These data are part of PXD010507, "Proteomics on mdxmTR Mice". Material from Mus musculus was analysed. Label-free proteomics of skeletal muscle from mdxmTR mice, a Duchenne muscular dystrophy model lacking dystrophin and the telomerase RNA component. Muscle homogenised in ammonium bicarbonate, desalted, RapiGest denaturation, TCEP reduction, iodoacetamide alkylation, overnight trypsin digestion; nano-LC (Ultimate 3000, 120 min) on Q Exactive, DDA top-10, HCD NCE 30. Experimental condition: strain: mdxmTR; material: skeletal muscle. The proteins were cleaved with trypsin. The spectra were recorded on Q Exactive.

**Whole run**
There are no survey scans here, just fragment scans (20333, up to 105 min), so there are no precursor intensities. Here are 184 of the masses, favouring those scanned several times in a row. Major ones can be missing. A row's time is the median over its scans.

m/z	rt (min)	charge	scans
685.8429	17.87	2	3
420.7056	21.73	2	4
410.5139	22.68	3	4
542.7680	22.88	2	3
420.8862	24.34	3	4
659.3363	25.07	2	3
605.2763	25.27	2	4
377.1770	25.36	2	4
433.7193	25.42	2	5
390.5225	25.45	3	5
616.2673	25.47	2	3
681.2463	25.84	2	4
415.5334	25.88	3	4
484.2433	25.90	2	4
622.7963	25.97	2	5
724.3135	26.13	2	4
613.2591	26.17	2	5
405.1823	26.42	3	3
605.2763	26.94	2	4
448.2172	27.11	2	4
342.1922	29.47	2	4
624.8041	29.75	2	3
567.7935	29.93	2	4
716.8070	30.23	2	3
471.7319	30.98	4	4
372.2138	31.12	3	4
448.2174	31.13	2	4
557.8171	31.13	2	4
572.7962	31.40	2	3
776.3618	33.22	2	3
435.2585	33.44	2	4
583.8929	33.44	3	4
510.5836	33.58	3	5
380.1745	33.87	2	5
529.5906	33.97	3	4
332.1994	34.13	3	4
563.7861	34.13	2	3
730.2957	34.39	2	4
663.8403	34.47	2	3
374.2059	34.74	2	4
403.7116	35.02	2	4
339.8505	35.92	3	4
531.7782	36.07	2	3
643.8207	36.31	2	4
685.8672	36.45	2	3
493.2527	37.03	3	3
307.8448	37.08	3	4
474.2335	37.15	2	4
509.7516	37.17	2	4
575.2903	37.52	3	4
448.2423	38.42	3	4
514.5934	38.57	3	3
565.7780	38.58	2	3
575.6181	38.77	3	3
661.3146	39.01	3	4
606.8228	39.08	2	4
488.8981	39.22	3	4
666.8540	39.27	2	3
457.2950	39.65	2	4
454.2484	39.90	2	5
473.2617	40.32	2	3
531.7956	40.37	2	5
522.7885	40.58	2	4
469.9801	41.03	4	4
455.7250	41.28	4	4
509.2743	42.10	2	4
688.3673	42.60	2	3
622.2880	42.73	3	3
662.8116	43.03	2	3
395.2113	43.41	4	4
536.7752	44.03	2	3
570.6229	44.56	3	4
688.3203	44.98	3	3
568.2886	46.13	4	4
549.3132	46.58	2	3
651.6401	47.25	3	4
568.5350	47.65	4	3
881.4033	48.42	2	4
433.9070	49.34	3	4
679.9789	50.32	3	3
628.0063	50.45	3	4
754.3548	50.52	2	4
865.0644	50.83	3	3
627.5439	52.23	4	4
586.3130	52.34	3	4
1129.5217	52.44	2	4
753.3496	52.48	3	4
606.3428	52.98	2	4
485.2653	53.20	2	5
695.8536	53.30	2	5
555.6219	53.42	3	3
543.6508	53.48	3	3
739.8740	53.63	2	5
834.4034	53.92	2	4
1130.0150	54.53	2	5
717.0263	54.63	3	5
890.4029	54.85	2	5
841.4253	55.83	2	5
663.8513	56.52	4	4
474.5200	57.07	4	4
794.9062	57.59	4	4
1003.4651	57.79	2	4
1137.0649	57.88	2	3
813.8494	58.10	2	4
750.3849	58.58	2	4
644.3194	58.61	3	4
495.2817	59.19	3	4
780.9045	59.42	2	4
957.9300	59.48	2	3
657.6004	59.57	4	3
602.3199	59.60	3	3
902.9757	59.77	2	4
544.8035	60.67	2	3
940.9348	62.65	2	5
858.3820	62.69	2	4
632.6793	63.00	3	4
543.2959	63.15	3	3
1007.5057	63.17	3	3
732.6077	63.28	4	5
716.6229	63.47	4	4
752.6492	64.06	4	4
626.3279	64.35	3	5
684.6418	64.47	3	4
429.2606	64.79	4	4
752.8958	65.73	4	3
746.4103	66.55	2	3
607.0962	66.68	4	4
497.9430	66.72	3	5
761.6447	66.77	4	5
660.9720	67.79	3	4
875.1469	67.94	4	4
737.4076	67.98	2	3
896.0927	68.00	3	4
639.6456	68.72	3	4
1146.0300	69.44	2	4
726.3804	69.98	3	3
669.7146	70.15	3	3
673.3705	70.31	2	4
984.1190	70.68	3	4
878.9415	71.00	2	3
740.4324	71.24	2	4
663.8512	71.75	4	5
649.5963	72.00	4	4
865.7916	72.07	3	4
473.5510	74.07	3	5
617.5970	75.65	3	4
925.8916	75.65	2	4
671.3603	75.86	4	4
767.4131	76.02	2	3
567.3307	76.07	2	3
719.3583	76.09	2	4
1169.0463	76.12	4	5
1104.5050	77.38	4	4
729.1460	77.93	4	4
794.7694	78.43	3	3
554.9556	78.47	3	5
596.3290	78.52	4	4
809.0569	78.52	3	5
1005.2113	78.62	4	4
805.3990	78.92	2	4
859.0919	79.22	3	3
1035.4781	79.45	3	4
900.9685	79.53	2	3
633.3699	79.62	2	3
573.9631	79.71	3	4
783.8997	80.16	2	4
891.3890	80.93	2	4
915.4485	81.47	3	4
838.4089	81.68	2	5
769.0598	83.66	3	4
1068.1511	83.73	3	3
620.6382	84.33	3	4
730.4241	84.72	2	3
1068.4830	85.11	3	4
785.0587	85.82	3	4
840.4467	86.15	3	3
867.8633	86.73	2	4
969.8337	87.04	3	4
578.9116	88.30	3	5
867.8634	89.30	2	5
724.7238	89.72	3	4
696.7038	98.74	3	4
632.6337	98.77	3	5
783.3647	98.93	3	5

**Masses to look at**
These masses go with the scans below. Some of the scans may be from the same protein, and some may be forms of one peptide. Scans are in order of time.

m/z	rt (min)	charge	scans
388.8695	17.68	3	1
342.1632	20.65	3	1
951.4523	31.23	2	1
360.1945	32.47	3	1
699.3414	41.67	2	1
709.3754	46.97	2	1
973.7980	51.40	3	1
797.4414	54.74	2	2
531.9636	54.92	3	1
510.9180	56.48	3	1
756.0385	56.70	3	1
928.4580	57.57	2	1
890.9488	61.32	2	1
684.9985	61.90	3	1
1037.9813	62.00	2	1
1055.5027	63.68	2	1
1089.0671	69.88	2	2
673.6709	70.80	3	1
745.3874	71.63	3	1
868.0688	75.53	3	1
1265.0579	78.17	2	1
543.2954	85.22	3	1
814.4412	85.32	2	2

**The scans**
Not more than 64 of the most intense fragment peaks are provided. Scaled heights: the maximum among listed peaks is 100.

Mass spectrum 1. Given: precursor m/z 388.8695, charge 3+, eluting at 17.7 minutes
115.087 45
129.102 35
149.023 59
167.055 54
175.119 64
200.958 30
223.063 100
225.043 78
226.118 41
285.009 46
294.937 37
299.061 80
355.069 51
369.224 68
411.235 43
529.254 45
Sequence: KNPAPQC(cam)PPR (fairly confident)
From: Ryanodine receptor 1 (Ryr1, E9PZQ0)
Fragment assignments: {"175.12": "y1", "226.12": "b2-NH3", "369.22": "y3", "411.24": "b4", "529.25": "y4"}

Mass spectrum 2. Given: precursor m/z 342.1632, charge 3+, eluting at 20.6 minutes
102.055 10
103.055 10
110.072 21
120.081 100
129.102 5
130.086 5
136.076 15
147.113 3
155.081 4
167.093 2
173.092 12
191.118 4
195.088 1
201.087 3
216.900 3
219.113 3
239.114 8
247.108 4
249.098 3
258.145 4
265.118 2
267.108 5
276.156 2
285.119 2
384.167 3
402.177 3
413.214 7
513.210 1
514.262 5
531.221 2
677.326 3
Sequence: FAEYTHEK (confident)
From: Ryanodine receptor 1 (Ryr1, E9PZQ0)
Fragment assignments: {"102.06": "immonium E", "110.07": "immonium H", "120.08": "immonium F", "129.10": "y1-H2O", "130.09": "y1-NH3", "136.08": "immonium Y", "147.11": "y1", "173.09": "int AE-CO", "191.12": "a2", "201.09": "int AE", "219.11": "b2", "239.11": "int TH", "247.11": "int YT-H2O", "249.10": "int HE-H2O", "258.15": "y2-H2O", "265.12": "int YT", "267.11": "int HE", "276.16": "y2", "384.17": "int YTH-H2O", "402.18": "int YTH", "413.21": "y3", "514.26": "y4", "531.22": "int EYTH", "677.33": "y5"}

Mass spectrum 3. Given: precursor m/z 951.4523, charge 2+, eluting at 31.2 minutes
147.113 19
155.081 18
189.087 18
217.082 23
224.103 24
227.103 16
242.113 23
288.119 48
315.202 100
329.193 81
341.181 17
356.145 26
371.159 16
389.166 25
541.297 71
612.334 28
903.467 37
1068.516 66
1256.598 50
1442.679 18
Sequence: ATSEASVSTPEETAPEPAK (fairly confident)
From: Myosin-binding protein H (Mybph, P70402)
Fragment assignments: {"147.11": "y1", "155.08": "b2-H2O", "189.09": "int TS", "217.08": "int SE", "227.10": "int PE", "242.11": "b3-H2O", "288.12": "int SEA", "315.20": "y3", "356.15": "int PEE", "371.16": "b4-H2O", "389.17": "b4", "541.30": "y5", "612.33": "y6", "1068.52": "y10", "1256.60": "y12"}

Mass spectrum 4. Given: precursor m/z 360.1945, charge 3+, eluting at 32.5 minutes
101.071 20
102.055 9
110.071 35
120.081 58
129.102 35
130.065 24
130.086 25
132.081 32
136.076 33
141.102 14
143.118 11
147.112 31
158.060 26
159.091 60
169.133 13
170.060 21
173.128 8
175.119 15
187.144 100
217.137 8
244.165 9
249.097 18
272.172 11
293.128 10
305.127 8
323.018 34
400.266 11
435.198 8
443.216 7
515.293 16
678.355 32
Sequence: TLWYDRPK (confident)
From: Alanyl-tRNA editing protein Aarsd1 (Gm27029, A2A4P4)
Fragment assignments: {"129.10": "y1-H2O", "130.09": "y1-NH3", "136.08": "immonium Y", "147.11": "y1", "159.09": "immonium W", "187.14": "a2", "244.17": "y2", "400.27": "y3", "435.20": "int YDR", "515.29": "y4", "678.36": "y5"}

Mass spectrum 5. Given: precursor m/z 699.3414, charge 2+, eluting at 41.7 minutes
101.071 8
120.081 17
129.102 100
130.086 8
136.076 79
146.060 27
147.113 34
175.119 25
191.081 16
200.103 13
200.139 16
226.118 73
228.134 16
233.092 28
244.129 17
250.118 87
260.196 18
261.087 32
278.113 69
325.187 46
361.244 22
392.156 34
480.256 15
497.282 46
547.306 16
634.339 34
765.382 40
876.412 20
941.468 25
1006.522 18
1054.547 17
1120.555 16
Sequence: NYNLQMSGETLK (confident)
From: Ryanodine receptor 1 (Ryr1, E9PZQ0)
Fragment assignments: {"101.07": "immonium Q", "129.10": "y1-H2O", "130.09": "y1-NH3", "136.08": "immonium Y", "147.11": "y1", "200.14": "int NL-CO", "228.13": "int NL", "250.12": "a2", "260.20": "y2", "261.09": "b2-NH3", "278.11": "b2", "361.24": "y3", "392.16": "b3", "547.31": "y5", "634.34": "y6", "765.38": "y7", "876.41": "y8-NH3", "1006.52": "y9", "1120.56": "y10"}

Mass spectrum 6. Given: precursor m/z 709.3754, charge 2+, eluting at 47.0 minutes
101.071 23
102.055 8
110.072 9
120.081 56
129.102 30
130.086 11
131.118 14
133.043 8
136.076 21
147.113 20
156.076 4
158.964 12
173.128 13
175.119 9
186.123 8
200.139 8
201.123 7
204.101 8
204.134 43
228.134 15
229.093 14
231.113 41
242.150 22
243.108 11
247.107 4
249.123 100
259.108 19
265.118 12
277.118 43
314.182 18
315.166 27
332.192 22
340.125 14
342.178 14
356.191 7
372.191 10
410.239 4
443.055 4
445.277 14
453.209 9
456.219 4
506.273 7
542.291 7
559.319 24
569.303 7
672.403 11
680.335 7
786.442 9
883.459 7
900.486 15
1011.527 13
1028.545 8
Sequence: EFLQNNLNLQGK (confident)
From: Ryanodine receptor 1 (Ryr1, E9PZQ0)
Fragment assignments: {"101.07": "immonium Q", "102.06": "a1", "120.08": "immonium F", "129.10": "y1-H2O", "130.09": "y1-NH3", "147.11": "y1", "186.12": "y2-H2O", "200.14": "int NL-CO", "204.13": "y2", "228.13": "int NL", "229.09": "int NN", "242.15": "int LQ", "243.11": "int QN", "249.12": "a2", "259.11": "b2-H2O", "277.12": "b2", "314.18": "y3-H2O", "315.17": "y3-NH3", "332.19": "y3", "342.18": "int NNL", "356.19": "int LQN", "372.19": "b3-H2O", "445.28": "y4", "456.22": "int NNLN", "542.29": "y5-NH3", "559.32": "y5", "672.40": "y6", "786.44": "y7", "883.46": "y8-NH3", "900.49": "y8", "1011.53": "y9-NH3", "1028.55": "y9"}

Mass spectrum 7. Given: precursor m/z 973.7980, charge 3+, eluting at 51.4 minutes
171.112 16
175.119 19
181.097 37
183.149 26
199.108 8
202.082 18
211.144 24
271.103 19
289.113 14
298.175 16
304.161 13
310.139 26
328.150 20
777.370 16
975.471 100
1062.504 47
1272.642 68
Sequence: SNSVDTGPSSSLSTPTEPLSPTSSLGEER (fairly confident)
From: Glycogen [starch] synthase, muscle (Gys1, Q9Z1E4)
Fragment assignments: {"171.11": "int LG", "175.12": "y1", "181.10": "int TP-H2O", "183.15": "int PL-CO", "199.11": "int TP", "202.08": "b2", "211.14": "int PL", "271.10": "b3-H2O", "289.11": "b3", "298.18": "int PLS", "304.16": "y2", "310.14": "int PTE-H2O", "328.15": "int PTE", "777.37": "y7", "975.47": "y9", "1062.50": "y10", "1272.64": "y12"}

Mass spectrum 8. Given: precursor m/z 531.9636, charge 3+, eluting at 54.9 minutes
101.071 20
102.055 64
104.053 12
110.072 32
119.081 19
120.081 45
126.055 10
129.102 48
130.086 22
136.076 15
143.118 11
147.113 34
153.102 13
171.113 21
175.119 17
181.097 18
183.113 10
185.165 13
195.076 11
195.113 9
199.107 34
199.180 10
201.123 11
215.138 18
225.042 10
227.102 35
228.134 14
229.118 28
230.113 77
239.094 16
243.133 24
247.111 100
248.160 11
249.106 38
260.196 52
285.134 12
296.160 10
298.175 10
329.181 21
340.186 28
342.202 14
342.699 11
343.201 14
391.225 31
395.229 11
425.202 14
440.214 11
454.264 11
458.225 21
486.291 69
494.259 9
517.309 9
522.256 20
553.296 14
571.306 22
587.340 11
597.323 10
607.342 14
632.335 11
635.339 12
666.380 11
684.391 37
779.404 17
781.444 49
Sequence: TQVELLEPPTPELK (confident)
From: Glycogen [starch] synthase, muscle (Gys1, Q9Z1E4)
Fragment assignments: {"101.07": "immonium Q", "102.06": "immonium E", "129.10": "y1-H2O", "130.09": "y1-NH3", "147.11": "y1", "230.11": "b2", "260.20": "y2", "296.16": "int PPT", "329.18": "b3", "340.19": "int LEP", "342.20": "int VEL", "342.70": "y6++", "391.23": "y7++", "425.20": "int EPPT", "440.21": "b4-H2O", "458.23": "b4", "486.29": "y4", "522.26": "int PPTPE", "553.30": "b5-H2O", "571.31": "b5", "587.34": "y5", "635.34": "int PPTPEL", "666.38": "b6-H2O", "684.39": "b6", "781.44": "y7"}

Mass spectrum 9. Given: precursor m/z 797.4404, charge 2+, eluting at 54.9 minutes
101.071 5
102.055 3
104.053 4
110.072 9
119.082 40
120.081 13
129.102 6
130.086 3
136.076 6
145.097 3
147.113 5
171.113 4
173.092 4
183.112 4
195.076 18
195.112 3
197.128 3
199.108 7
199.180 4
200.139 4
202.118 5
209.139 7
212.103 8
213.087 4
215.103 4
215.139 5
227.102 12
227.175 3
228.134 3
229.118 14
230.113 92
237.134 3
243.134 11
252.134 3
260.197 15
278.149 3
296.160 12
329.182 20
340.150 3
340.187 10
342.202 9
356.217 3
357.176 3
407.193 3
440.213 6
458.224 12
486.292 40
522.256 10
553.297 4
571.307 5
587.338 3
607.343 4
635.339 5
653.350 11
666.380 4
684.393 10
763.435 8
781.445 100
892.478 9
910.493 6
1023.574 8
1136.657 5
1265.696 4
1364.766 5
The same neutral mass as scan 8, at another charge and at about the same time. The peaks in common include that scan's b4, b5, b6, y1, y2, y4, y5 and y7.
Sequence: TQVELLEPPTPELK (confident)
From: Glycogen [starch] synthase, muscle (Gys1, Q9Z1E4)
Fragment assignments: {"101.07": "immonium Q", "102.06": "immonium E", "129.10": "y1-H2O", "130.09": "y1-NH3", "147.11": "y1", "171.11": "int PT-CO", "195.11": "int PP", "199.11": "int PT", "199.18": "int LL-CO", "200.14": "int QV-CO", "202.12": "a2", "212.10": "b2-H2O", "213.09": "b2-NH3", "215.14": "int EL-CO", "227.10": "int EP", "227.18": "int LL", "228.13": "int QV", "229.12": "int VE", "230.11": "b2", "243.13": "int EL", "260.20": "y2", "278.15": "int PPT-H2O", "296.16": "int PPT", "329.18": "b3", "340.19": "int LEP", "342.20": "int VEL", "356.22": "int ELL", "357.18": "int QVE", "440.21": "b4-H2O", "458.22": "b4", "486.29": "y4", "522.26": "int PPTPE", "553.30": "b5-H2O", "571.31": "b5", "587.34": "y5", "635.34": "int PPTPEL", "666.38": "b6-H2O", "684.39": "b6", "763.44": "y7-H2O", "781.45": "y7", "892.48": "b8-H2O", "910.49": "b8", "1023.57": "y9", "1136.66": "y10", "1265.70": "y11", "1364.77": "y12"}

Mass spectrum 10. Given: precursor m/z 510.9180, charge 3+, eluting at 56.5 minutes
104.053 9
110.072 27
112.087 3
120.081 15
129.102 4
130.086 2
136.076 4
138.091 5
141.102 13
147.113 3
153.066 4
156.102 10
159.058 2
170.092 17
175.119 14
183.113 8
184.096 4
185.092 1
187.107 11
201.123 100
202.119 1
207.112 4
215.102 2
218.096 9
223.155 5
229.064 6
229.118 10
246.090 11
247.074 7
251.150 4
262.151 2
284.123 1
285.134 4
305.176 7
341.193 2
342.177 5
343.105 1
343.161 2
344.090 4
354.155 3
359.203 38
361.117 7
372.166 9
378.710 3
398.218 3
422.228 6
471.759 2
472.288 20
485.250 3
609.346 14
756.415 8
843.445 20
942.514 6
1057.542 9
Sequence: DLNMDVSFHLPSR (confident)
From: Complement C3 (C3, P01027)
Fragment assignments: {"104.05": "immonium M", "110.07": "immonium H", "112.09": "immonium R-NH3", "120.08": "immonium F", "175.12": "y1", "185.09": "int PS", "187.11": "int VS", "201.12": "a2", "215.10": "int DV", "218.10": "int NM-CO", "223.16": "int HL-CO", "229.12": "b2", "246.09": "int NM", "247.07": "int MD", "251.15": "int HL", "262.15": "y2", "285.13": "int FH", "305.18": "y5++", "341.19": "y3-H2O", "342.18": "y3-NH3", "343.16": "b3", "354.16": "int SFH-H2O", "359.20": "y3", "361.12": "int NMD", "372.17": "int SFH", "378.71": "y6++", "398.22": "int FHL", "422.23": "y7++", "471.76": "y8++", "472.29": "y4", "485.25": "int SFHL", "609.35": "y5", "756.42": "y6", "843.45": "y7", "942.51": "y8", "1057.54": "y9"}

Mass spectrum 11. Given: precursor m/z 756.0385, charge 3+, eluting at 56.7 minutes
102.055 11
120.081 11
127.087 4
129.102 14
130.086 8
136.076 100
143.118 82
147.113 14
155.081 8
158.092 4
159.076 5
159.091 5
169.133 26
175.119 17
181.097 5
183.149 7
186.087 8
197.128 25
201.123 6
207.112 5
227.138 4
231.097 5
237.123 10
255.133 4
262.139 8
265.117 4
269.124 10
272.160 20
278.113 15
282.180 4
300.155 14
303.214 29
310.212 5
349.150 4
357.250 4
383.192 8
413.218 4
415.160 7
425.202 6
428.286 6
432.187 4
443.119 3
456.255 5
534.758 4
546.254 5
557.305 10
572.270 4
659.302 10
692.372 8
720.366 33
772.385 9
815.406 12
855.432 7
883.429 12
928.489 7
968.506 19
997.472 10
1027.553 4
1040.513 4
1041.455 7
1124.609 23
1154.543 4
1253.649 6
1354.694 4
Sequence: (cam)-RLETYYNATEPVISFYDK (leaning)
From: Adenylate kinase isoenzyme 1 (Ak1, Q9R0Y5), if the peptide is right
Fragment assignments: {"102.06": "immonium E", "120.08": "immonium F", "129.10": "y1-H2O", "130.09": "y1-NH3", "136.08": "immonium Y", "147.11": "y1", "262.14": "y2", "310.21": "int PVI", "349.15": "int YNA", "425.20": "y3", "456.26": "b3", "534.76": "b8++", "557.31": "b4", "572.27": "y4", "659.30": "y5", "692.37": "a5", "720.37": "b5", "772.39": "y6", "855.43": "a6", "883.43": "b6", "968.51": "y8", "997.47": "b7"}

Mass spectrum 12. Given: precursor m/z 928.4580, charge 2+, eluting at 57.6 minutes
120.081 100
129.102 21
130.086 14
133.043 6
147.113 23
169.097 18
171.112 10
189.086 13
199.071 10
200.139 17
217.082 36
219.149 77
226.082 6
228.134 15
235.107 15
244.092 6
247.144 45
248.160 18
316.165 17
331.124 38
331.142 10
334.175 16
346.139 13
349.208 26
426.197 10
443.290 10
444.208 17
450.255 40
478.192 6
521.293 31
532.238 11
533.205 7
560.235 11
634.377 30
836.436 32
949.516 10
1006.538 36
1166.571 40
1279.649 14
Sequence: VFSENLC(cam)GLSDLATTTK (confident)
From: Myosin-binding protein H (Mybph, P70402)
Fragment assignments: {"120.08": "immonium F", "129.10": "y1-H2O", "130.09": "y1-NH3", "133.04": "immonium C(cam)", "147.11": "y1", "171.11": "int GL", "189.09": "int SE-CO", "199.07": "int SE-H2O", "200.14": "int NL-CO", "217.08": "int SE", "219.15": "a2", "226.08": "int EN-H2O", "228.13": "int NL", "235.11": "int FS", "244.09": "int EN", "247.14": "b2", "248.16": "y2", "316.17": "b3-H2O", "331.12": "int SEN", "331.14": "int LC(cam)G", "334.18": "b3", "349.21": "y3", "444.21": "int SENL", "450.26": "y4", "478.19": "int FSEN", "521.29": "y5", "560.24": "b5-NH3", "634.38": "y6", "836.44": "y8", "949.52": "y9", "1006.54": "y10", "1166.57": "y11", "1279.65": "y12"}

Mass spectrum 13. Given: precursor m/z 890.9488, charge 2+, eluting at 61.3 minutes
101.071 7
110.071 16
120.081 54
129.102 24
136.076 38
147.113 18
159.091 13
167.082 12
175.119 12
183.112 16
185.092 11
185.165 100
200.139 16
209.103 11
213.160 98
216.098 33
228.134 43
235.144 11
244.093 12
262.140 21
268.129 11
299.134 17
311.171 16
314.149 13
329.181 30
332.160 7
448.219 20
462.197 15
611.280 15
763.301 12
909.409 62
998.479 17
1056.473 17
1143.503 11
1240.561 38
Sequence: LVLNTPSFPSNYWDK (confident)
From: Ryanodine receptor 1 (Ryr1, E9PZQ0)
Fragment assignments: {"120.08": "immonium F", "129.10": "y1-H2O", "136.08": "immonium Y", "147.11": "y1", "159.09": "immonium W", "167.08": "int PS-H2O", "185.09": "int PS", "185.17": "a2", "200.14": "int LN-CO", "213.16": "b2", "216.10": "int NT", "228.13": "int LN", "262.14": "y2", "299.13": "int PSN", "311.17": "int LNT-H2O", "314.15": "int PSF-H2O", "329.18": "int LNT", "332.16": "int PSF", "448.22": "y3", "462.20": "int PSNY", "611.28": "y4", "763.30": "int PSNYWD", "909.41": "y7", "1056.47": "y8", "1143.50": "y9", "1240.56": "y10"}

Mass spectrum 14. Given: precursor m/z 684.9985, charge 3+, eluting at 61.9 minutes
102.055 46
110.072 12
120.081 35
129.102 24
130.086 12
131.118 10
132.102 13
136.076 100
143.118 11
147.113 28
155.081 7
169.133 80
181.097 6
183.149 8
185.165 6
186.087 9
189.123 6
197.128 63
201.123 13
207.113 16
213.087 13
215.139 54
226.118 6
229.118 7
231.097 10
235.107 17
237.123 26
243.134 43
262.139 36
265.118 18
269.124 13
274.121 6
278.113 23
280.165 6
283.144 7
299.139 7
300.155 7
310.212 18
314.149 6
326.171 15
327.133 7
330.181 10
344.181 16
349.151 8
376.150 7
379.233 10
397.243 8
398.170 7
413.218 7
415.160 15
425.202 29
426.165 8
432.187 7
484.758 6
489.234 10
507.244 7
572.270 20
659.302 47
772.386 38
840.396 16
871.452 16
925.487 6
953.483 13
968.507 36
Sequence: LETYYNATEPVISFYDK (confident)
From: Adenylate kinase isoenzyme 1 (Ak1, Q9R0Y5)
Fragment assignments: {"102.06": "immonium E", "120.08": "immonium F", "129.10": "y1-H2O", "130.09": "y1-NH3", "136.08": "immonium Y", "147.11": "y1", "169.13": "int PV-CO", "186.09": "int NA", "197.13": "int PV", "201.12": "int IS", "207.11": "int SF-CO", "213.09": "int ET-H2O", "215.14": "a2", "231.10": "int ET", "235.11": "int SF", "237.12": "int TY-CO", "243.13": "b2", "262.14": "y2", "265.12": "int TY", "278.11": "int YN", "299.14": "int YY-CO", "310.21": "int PVI", "326.17": "b3-H2O", "327.13": "int YY", "344.18": "b3", "349.15": "int YNA", "397.24": "int PVIS", "398.17": "int SFY", "425.20": "y3", "426.17": "int FYD", "484.76": "y8++", "489.23": "b4-H2O", "507.24": "b4", "572.27": "y4", "659.30": "y5", "772.39": "y6", "871.45": "y7", "968.51": "y8"}

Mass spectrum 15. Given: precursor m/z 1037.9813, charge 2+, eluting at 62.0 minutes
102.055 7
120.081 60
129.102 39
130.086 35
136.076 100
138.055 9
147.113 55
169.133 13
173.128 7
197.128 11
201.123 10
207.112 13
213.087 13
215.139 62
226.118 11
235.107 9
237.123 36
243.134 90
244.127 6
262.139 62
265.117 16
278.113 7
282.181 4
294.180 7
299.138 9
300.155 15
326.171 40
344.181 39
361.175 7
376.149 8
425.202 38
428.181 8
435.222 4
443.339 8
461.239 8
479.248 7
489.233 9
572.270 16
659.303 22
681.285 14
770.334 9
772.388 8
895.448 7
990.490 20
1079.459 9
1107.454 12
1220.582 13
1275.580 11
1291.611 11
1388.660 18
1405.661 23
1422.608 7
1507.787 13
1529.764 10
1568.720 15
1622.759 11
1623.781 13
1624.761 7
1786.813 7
Against scan 14, this peptide measures about 21.97 Da heavier. Recurring here: scan 14's b2, b3, y1, y2, y3, y4, y5 and y6.
Sequence: LETYYNATEPVISFYDK with a sodium ion in place of a proton (+21.982 Da) (unlocalised) (fairly confident)
From: Adenylate kinase isoenzyme 1 (Ak1, Q9R0Y5)
Fragment assignments: {"102.06": "immonium E", "120.08": "immonium F", "129.10": "y1-H2O", "130.09": "y1-NH3", "136.08": "immonium Y", "147.11": "y1", "169.13": "int PV-CO", "173.13": "int IS-CO", "197.13": "int PV", "201.12": "int IS", "207.11": "int SF-CO", "215.14": "a2", "235.11": "int SF", "237.12": "int TY-CO", "243.13": "b2", "244.13": "y2-H2O", "262.14": "y2", "265.12": "int TY", "278.11": "int YN", "326.17": "b3-H2O", "344.18": "b3", "425.20": "y3", "428.18": "int TYY", "461.24": "int E(na)PVI", "489.23": "b4-H2O", "572.27": "y4", "659.30": "y5", "772.39": "y6", "1079.46": "a9", "1107.45": "b9", "1220.58": "y10", "1291.61": "y11", "1405.66": "y12", "1568.72": "y13"}

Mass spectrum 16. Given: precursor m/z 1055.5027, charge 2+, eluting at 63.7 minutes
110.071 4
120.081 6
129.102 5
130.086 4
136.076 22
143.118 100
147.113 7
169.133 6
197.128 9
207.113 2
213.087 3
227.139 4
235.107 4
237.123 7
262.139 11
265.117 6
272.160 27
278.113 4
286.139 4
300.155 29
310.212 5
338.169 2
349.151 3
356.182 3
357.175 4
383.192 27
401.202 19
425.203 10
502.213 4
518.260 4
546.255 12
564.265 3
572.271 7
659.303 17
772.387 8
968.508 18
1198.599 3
Relative to scan 14, this peptide measures about 57.02 Da heavier. Recurring here: that scan's y1, y2, y3, y4, y5, y6 and y8. Moved by the same mass: that scan's b2 to 300.16, b3 to 401.20, b4 to 564.27.
Sequence: (cam)-LETYYNATEPVISFYDK (leaning)
From: Adenylate kinase isoenzyme 1 (Ak1, Q9R0Y5), if the peptide is right
Fragment assignments: {"120.08": "immonium F", "129.10": "y1-H2O", "130.09": "y1-NH3", "136.08": "immonium Y", "143.12": "a1", "147.11": "y1", "169.13": "int PV-CO", "197.13": "int PV", "207.11": "int SF-CO", "235.11": "int SF", "237.12": "int TY-CO", "262.14": "y2", "265.12": "int TY", "272.16": "a2", "278.11": "int YN", "300.16": "b2", "310.21": "int PVI", "349.15": "int YNA", "383.19": "b3-H2O", "401.20": "b3", "425.20": "y3", "546.26": "b4-H2O", "564.27": "b4", "572.27": "y4", "659.30": "y5", "772.39": "y6", "968.51": "y8", "1198.60": "y10"}

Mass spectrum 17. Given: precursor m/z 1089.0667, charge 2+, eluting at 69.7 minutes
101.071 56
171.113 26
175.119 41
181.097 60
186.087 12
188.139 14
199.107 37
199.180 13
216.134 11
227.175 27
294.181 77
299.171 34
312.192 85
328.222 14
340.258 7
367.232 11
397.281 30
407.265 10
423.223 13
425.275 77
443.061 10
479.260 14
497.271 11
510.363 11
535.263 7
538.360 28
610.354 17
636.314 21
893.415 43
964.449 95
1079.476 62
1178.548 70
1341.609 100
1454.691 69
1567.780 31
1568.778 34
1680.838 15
Sequence: IGQPTLLLYVDAGAETMTQR (confident)
From: Adenylate kinase isoenzyme 1 (Ak1, Q9R0Y5)
Fragment assignments: {"101.07": "immonium Q", "171.11": "b2", "175.12": "y1", "181.10": "int PT-H2O", "186.09": "int GQ", "199.11": "int PT", "199.18": "int LL-CO", "227.18": "int LL", "294.18": "int PTL-H2O", "299.17": "b3", "312.19": "int PTL", "328.22": "int TLL", "340.26": "int LLL", "425.28": "int PTLL", "479.26": "b5-H2O", "497.27": "b5", "535.26": "y4", "538.36": "int PTLLL", "610.35": "b6", "636.31": "y5", "893.42": "y8", "964.45": "y9", "1079.48": "y10", "1178.55": "y11", "1341.61": "y12", "1454.69": "y13", "1567.78": "y14", "1568.78": "y14 isotope"}

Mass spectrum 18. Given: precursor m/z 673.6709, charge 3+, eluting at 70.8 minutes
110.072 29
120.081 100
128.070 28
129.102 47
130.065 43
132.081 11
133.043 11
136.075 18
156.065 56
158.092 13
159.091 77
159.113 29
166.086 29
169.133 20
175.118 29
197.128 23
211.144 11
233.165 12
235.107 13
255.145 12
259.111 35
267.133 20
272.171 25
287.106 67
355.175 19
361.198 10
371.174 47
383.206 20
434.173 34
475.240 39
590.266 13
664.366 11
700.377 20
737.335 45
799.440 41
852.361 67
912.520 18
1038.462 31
Sequence: EDIKPVWLSVDFDNWR (fairly confident)
From: Alanyl-tRNA editing protein Aarsd1 (Gm27029, A2A4P4)
Fragment assignments: {"120.08": "immonium F", "158.09": "y1-NH3", "159.09": "immonium W", "175.12": "y1", "361.20": "y2", "383.21": "int PVW", "475.24": "y3", "590.27": "y4", "664.37": "b6-H2O", "737.34": "y5", "852.36": "y6", "1038.46": "y8"}

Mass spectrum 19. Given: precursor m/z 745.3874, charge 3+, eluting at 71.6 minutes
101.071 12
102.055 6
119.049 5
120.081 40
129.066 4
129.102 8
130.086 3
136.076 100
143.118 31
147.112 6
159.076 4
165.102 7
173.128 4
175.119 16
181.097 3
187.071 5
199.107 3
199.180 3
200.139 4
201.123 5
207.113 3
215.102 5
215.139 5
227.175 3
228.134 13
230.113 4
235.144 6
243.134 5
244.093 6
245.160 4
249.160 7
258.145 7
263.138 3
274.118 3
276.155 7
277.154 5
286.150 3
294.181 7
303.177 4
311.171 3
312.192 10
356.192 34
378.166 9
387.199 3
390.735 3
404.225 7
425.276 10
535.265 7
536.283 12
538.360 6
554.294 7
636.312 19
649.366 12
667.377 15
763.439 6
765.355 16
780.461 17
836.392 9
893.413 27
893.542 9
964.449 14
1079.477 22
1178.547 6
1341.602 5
Against scan 17, this peptide measures about 57.02 Da heavier. Shared peaks include that scan's y1, y4, y5, y8, y9, y10, y11 and y12. Shifted by that mass: scan 17's b2 to 228.13, b3 to 356.19, b5 to 554.29, b6 to 667.38.
Sequence: (cam)-IGQPTLLLYVDAGAETMTQR (leaning)
From: Adenylate kinase isoenzyme 1 (Ak1, Q9R0Y5), if the peptide is right
Fragment assignments: {"101.07": "immonium Q", "102.06": "immonium E", "129.07": "int AG", "136.08": "immonium Y", "143.12": "a1", "159.08": "int DA-CO", "175.12": "y1", "181.10": "int PT-H2O", "187.07": "int DA", "199.11": "int PT", "199.18": "int LL-CO", "200.14": "a2", "215.10": "int VD", "215.14": "int TL", "227.18": "int LL", "228.13": "b2", "230.11": "int TQ", "235.14": "int YV-CO", "244.09": "int DAG", "249.16": "int LY-CO", "263.14": "int YV", "277.15": "int LY", "286.15": "y2-NH3", "294.18": "int PTL-H2O", "303.18": "y2", "312.19": "int PTL", "356.19": "b3", "378.17": "int YVD", "387.20": "y3-NH3", "404.23": "y3", "425.28": "int PTLL", "535.27": "y4", "536.28": "b5-H2O", "538.36": "int PTLLL", "554.29": "b5", "636.31": "y5", "649.37": "b6-H2O", "667.38": "b6", "763.44": "b7-NH3", "765.36": "y6", "780.46": "b7", "836.39": "y7", "893.41": "y8", "893.54": "b8", "964.45": "y9", "1079.48": "y10", "1178.55": "y11", "1341.60": "y12"}

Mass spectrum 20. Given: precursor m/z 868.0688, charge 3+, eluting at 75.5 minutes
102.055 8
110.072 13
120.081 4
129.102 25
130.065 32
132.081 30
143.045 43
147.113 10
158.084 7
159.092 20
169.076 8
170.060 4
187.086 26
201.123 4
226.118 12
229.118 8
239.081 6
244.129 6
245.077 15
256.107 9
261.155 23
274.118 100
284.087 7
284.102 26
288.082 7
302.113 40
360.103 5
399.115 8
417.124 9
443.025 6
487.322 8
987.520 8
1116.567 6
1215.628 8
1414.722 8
Sequence: DWEGDDEVELAQVEHYAELLNK (fairly confident)
From: Alanyl-tRNA editing protein Aarsd1 (Gm27029, A2A4P4)
Fragment assignments: {"102.06": "immonium E", "110.07": "immonium H", "129.10": "y1-H2O", "147.11": "y1", "159.09": "immonium W", "201.12": "int EV-CO", "229.12": "int EV", "244.13": "y2-NH3", "245.08": "int DE", "261.16": "y2", "274.12": "a2", "284.10": "b2-H2O", "288.08": "int GDD", "302.11": "b2", "360.10": "int DDE", "417.12": "int EGDD", "487.32": "y4", "987.52": "y8", "1116.57": "y9", "1215.63": "y10", "1414.72": "y12"}

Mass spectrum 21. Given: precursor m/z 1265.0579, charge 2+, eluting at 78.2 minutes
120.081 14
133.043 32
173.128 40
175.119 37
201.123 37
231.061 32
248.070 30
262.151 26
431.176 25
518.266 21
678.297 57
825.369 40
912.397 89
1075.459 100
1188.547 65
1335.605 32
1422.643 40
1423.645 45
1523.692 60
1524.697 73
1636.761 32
Sequence: SLDDSC(cam)SQLTSFLYSFC(cam)QQSR (confident)
From: Glycogen [starch] synthase, muscle (Gys1, Q9Z1E4)
Fragment assignments: {"120.08": "immonium F", "133.04": "immonium C(cam)", "173.13": "a2", "175.12": "y1", "201.12": "b2", "231.06": "int DD", "248.07": "int SC(cam)", "262.15": "y2", "431.18": "b4", "518.27": "y4", "678.30": "y5", "825.37": "y6", "912.40": "y7", "1075.46": "y8", "1188.55": "y9", "1335.61": "y10", "1422.64": "y11", "1423.65": "y11 isotope", "1523.69": "y12", "1524.70": "y12 isotope", "1636.76": "y13"}

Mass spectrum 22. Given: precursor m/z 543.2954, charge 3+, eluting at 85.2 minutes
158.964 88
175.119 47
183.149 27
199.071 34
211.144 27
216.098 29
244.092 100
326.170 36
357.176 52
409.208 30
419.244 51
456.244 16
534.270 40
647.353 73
Sequence: (cam)-GELVPLDTVLDMLR (leaning)
From: Adenylate kinase isoenzyme 1 (Ak1, Q9R0Y5), if the peptide is right
Fragment assignments: {"175.12": "y1", "183.15": "int PL-CO", "211.14": "int PL", "216.10": "a2", "244.09": "b2", "326.17": "int PLD", "357.18": "b3", "419.24": "y3", "456.24": "b4", "534.27": "y4", "647.35": "y5"}

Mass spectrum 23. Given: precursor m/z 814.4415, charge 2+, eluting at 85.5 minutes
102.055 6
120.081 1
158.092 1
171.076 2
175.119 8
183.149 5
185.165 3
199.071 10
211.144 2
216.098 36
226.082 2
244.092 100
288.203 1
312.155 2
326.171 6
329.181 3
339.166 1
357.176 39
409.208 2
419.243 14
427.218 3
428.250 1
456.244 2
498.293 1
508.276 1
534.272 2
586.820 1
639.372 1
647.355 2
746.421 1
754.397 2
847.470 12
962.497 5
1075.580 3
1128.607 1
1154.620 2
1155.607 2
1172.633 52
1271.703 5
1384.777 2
Sequence: (cam)-GELVPLDTVLDMLR (leaning)
From: Adenylate kinase isoenzyme 1 (Ak1, Q9R0Y5), if the peptide is right
Fragment assignments: {"102.06": "immonium E", "158.09": "y1-NH3", "175.12": "y1", "183.15": "int PL-CO", "211.14": "int PL", "216.10": "a2", "226.08": "b2-H2O", "244.09": "b2", "288.20": "y2", "326.17": "int PLD", "329.18": "a3", "339.17": "b3-H2O", "357.18": "b3", "419.24": "y3", "427.22": "int PLDT", "428.25": "a4", "456.24": "b4", "534.27": "y4", "586.82": "y10++", "639.37": "int PLDTVL", "647.36": "y5", "746.42": "y6", "847.47": "y7", "962.50": "y8", "1075.58": "y9", "1154.62": "y10-H2O", "1155.61": "y10-NH3", "1172.63": "y10", "1271.70": "y11", "1384.78": "y12"}

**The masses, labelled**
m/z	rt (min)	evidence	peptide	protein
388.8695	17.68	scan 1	KNPAPQC(cam)PPR	Ryr1
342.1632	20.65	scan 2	FAEYTHEK	Ryr1
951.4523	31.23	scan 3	ATSEASVSTPEETAPEPAK	Mybph
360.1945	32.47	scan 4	TLWYDRPK	Alanyl-tRNA editing protein Aarsd1 (A2A4P4)
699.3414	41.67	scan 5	NYNLQMSGETLK	Ryr1
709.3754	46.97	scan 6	EFLQNNLNLQGK	Ryr1
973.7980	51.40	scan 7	SNSVDTGPSSSLSTPTEPLSPTSSLGEER	Gys1
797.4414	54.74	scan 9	TQVELLEPPTPELK	Gys1
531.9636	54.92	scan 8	TQVELLEPPTPELK	Gys1
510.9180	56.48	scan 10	DLNMDVSFHLPSR	C3
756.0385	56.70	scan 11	(cam)-RLETYYNATEPVISFYDK (uncertain)	Ak1, if the peptide is right
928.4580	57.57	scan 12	VFSENLC(cam)GLSDLATTTK	Mybph
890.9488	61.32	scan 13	LVLNTPSFPSNYWDK	Ryr1
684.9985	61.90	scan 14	LETYYNATEPVISFYDK	Ak1
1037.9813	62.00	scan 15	LETYYNATEPVISFYDK plus a sodium ion in place of a proton (+21.982 Da), site not determined	Ak1
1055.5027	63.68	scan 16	(cam)-LETYYNATEPVISFYDK (uncertain)	Ak1, if the peptide is right
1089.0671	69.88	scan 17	IGQPTLLLYVDAGAETMTQR	Ak1
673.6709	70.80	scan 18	EDIKPVWLSVDFDNWR	Alanyl-tRNA editing protein Aarsd1 (A2A4P4)
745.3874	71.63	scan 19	(cam)-IGQPTLLLYVDAGAETMTQR (uncertain)	Ak1, if the peptide is right
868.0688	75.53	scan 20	DWEGDDEVELAQVEHYAELLNK	Alanyl-tRNA editing protein Aarsd1 (A2A4P4)
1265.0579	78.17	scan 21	SLDDSC(cam)SQLTSFLYSFC(cam)QQSR	Gys1
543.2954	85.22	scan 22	(cam)-GELVPLDTVLDMLR (uncertain)	Ak1, if the peptide is right
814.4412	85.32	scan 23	(cam)-GELVPLDTVLDMLR (uncertain)	Ak1, if the peptide is right

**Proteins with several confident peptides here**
- Scans 1, 2, 5, 6 and 13: 5 peptides of Ryanodine receptor 1 (Ryr1, E9PZQ0). These scans cover residues 920-931, 1586-1595, 2759-2766, 3552-3563 and 4702-4716 of its 5035 residues.
- Scans 3 and 12: 2 peptides of Myosin-binding protein H (Mybph, P70402). These scans cover residues 5-23 and 346-362 of its 483 residues.
- Scans 4, 18 and 20: 3 peptides of Alanyl-tRNA editing protein Aarsd1 (Gm27029, A2A4P4). These scans cover residues 8-15 and 93-130 of its 543 residues.
- Scans 7, 8, 9 and 21: 3 peptides of Glycogen [starch] synthase, muscle (Gys1, Q9Z1E4). These scans cover residues 75-88, 559-579 and 709-737 of its 738 residues.
- Scans 14, 15 and 17: 2 peptides of Adenylate kinase isoenzyme 1 (Ak1, Q9R0Y5). These scans cover residues 109-128 and 150-166 of its 194 residues. Scans 11, 16, 19, 22 and 23 may belong here too.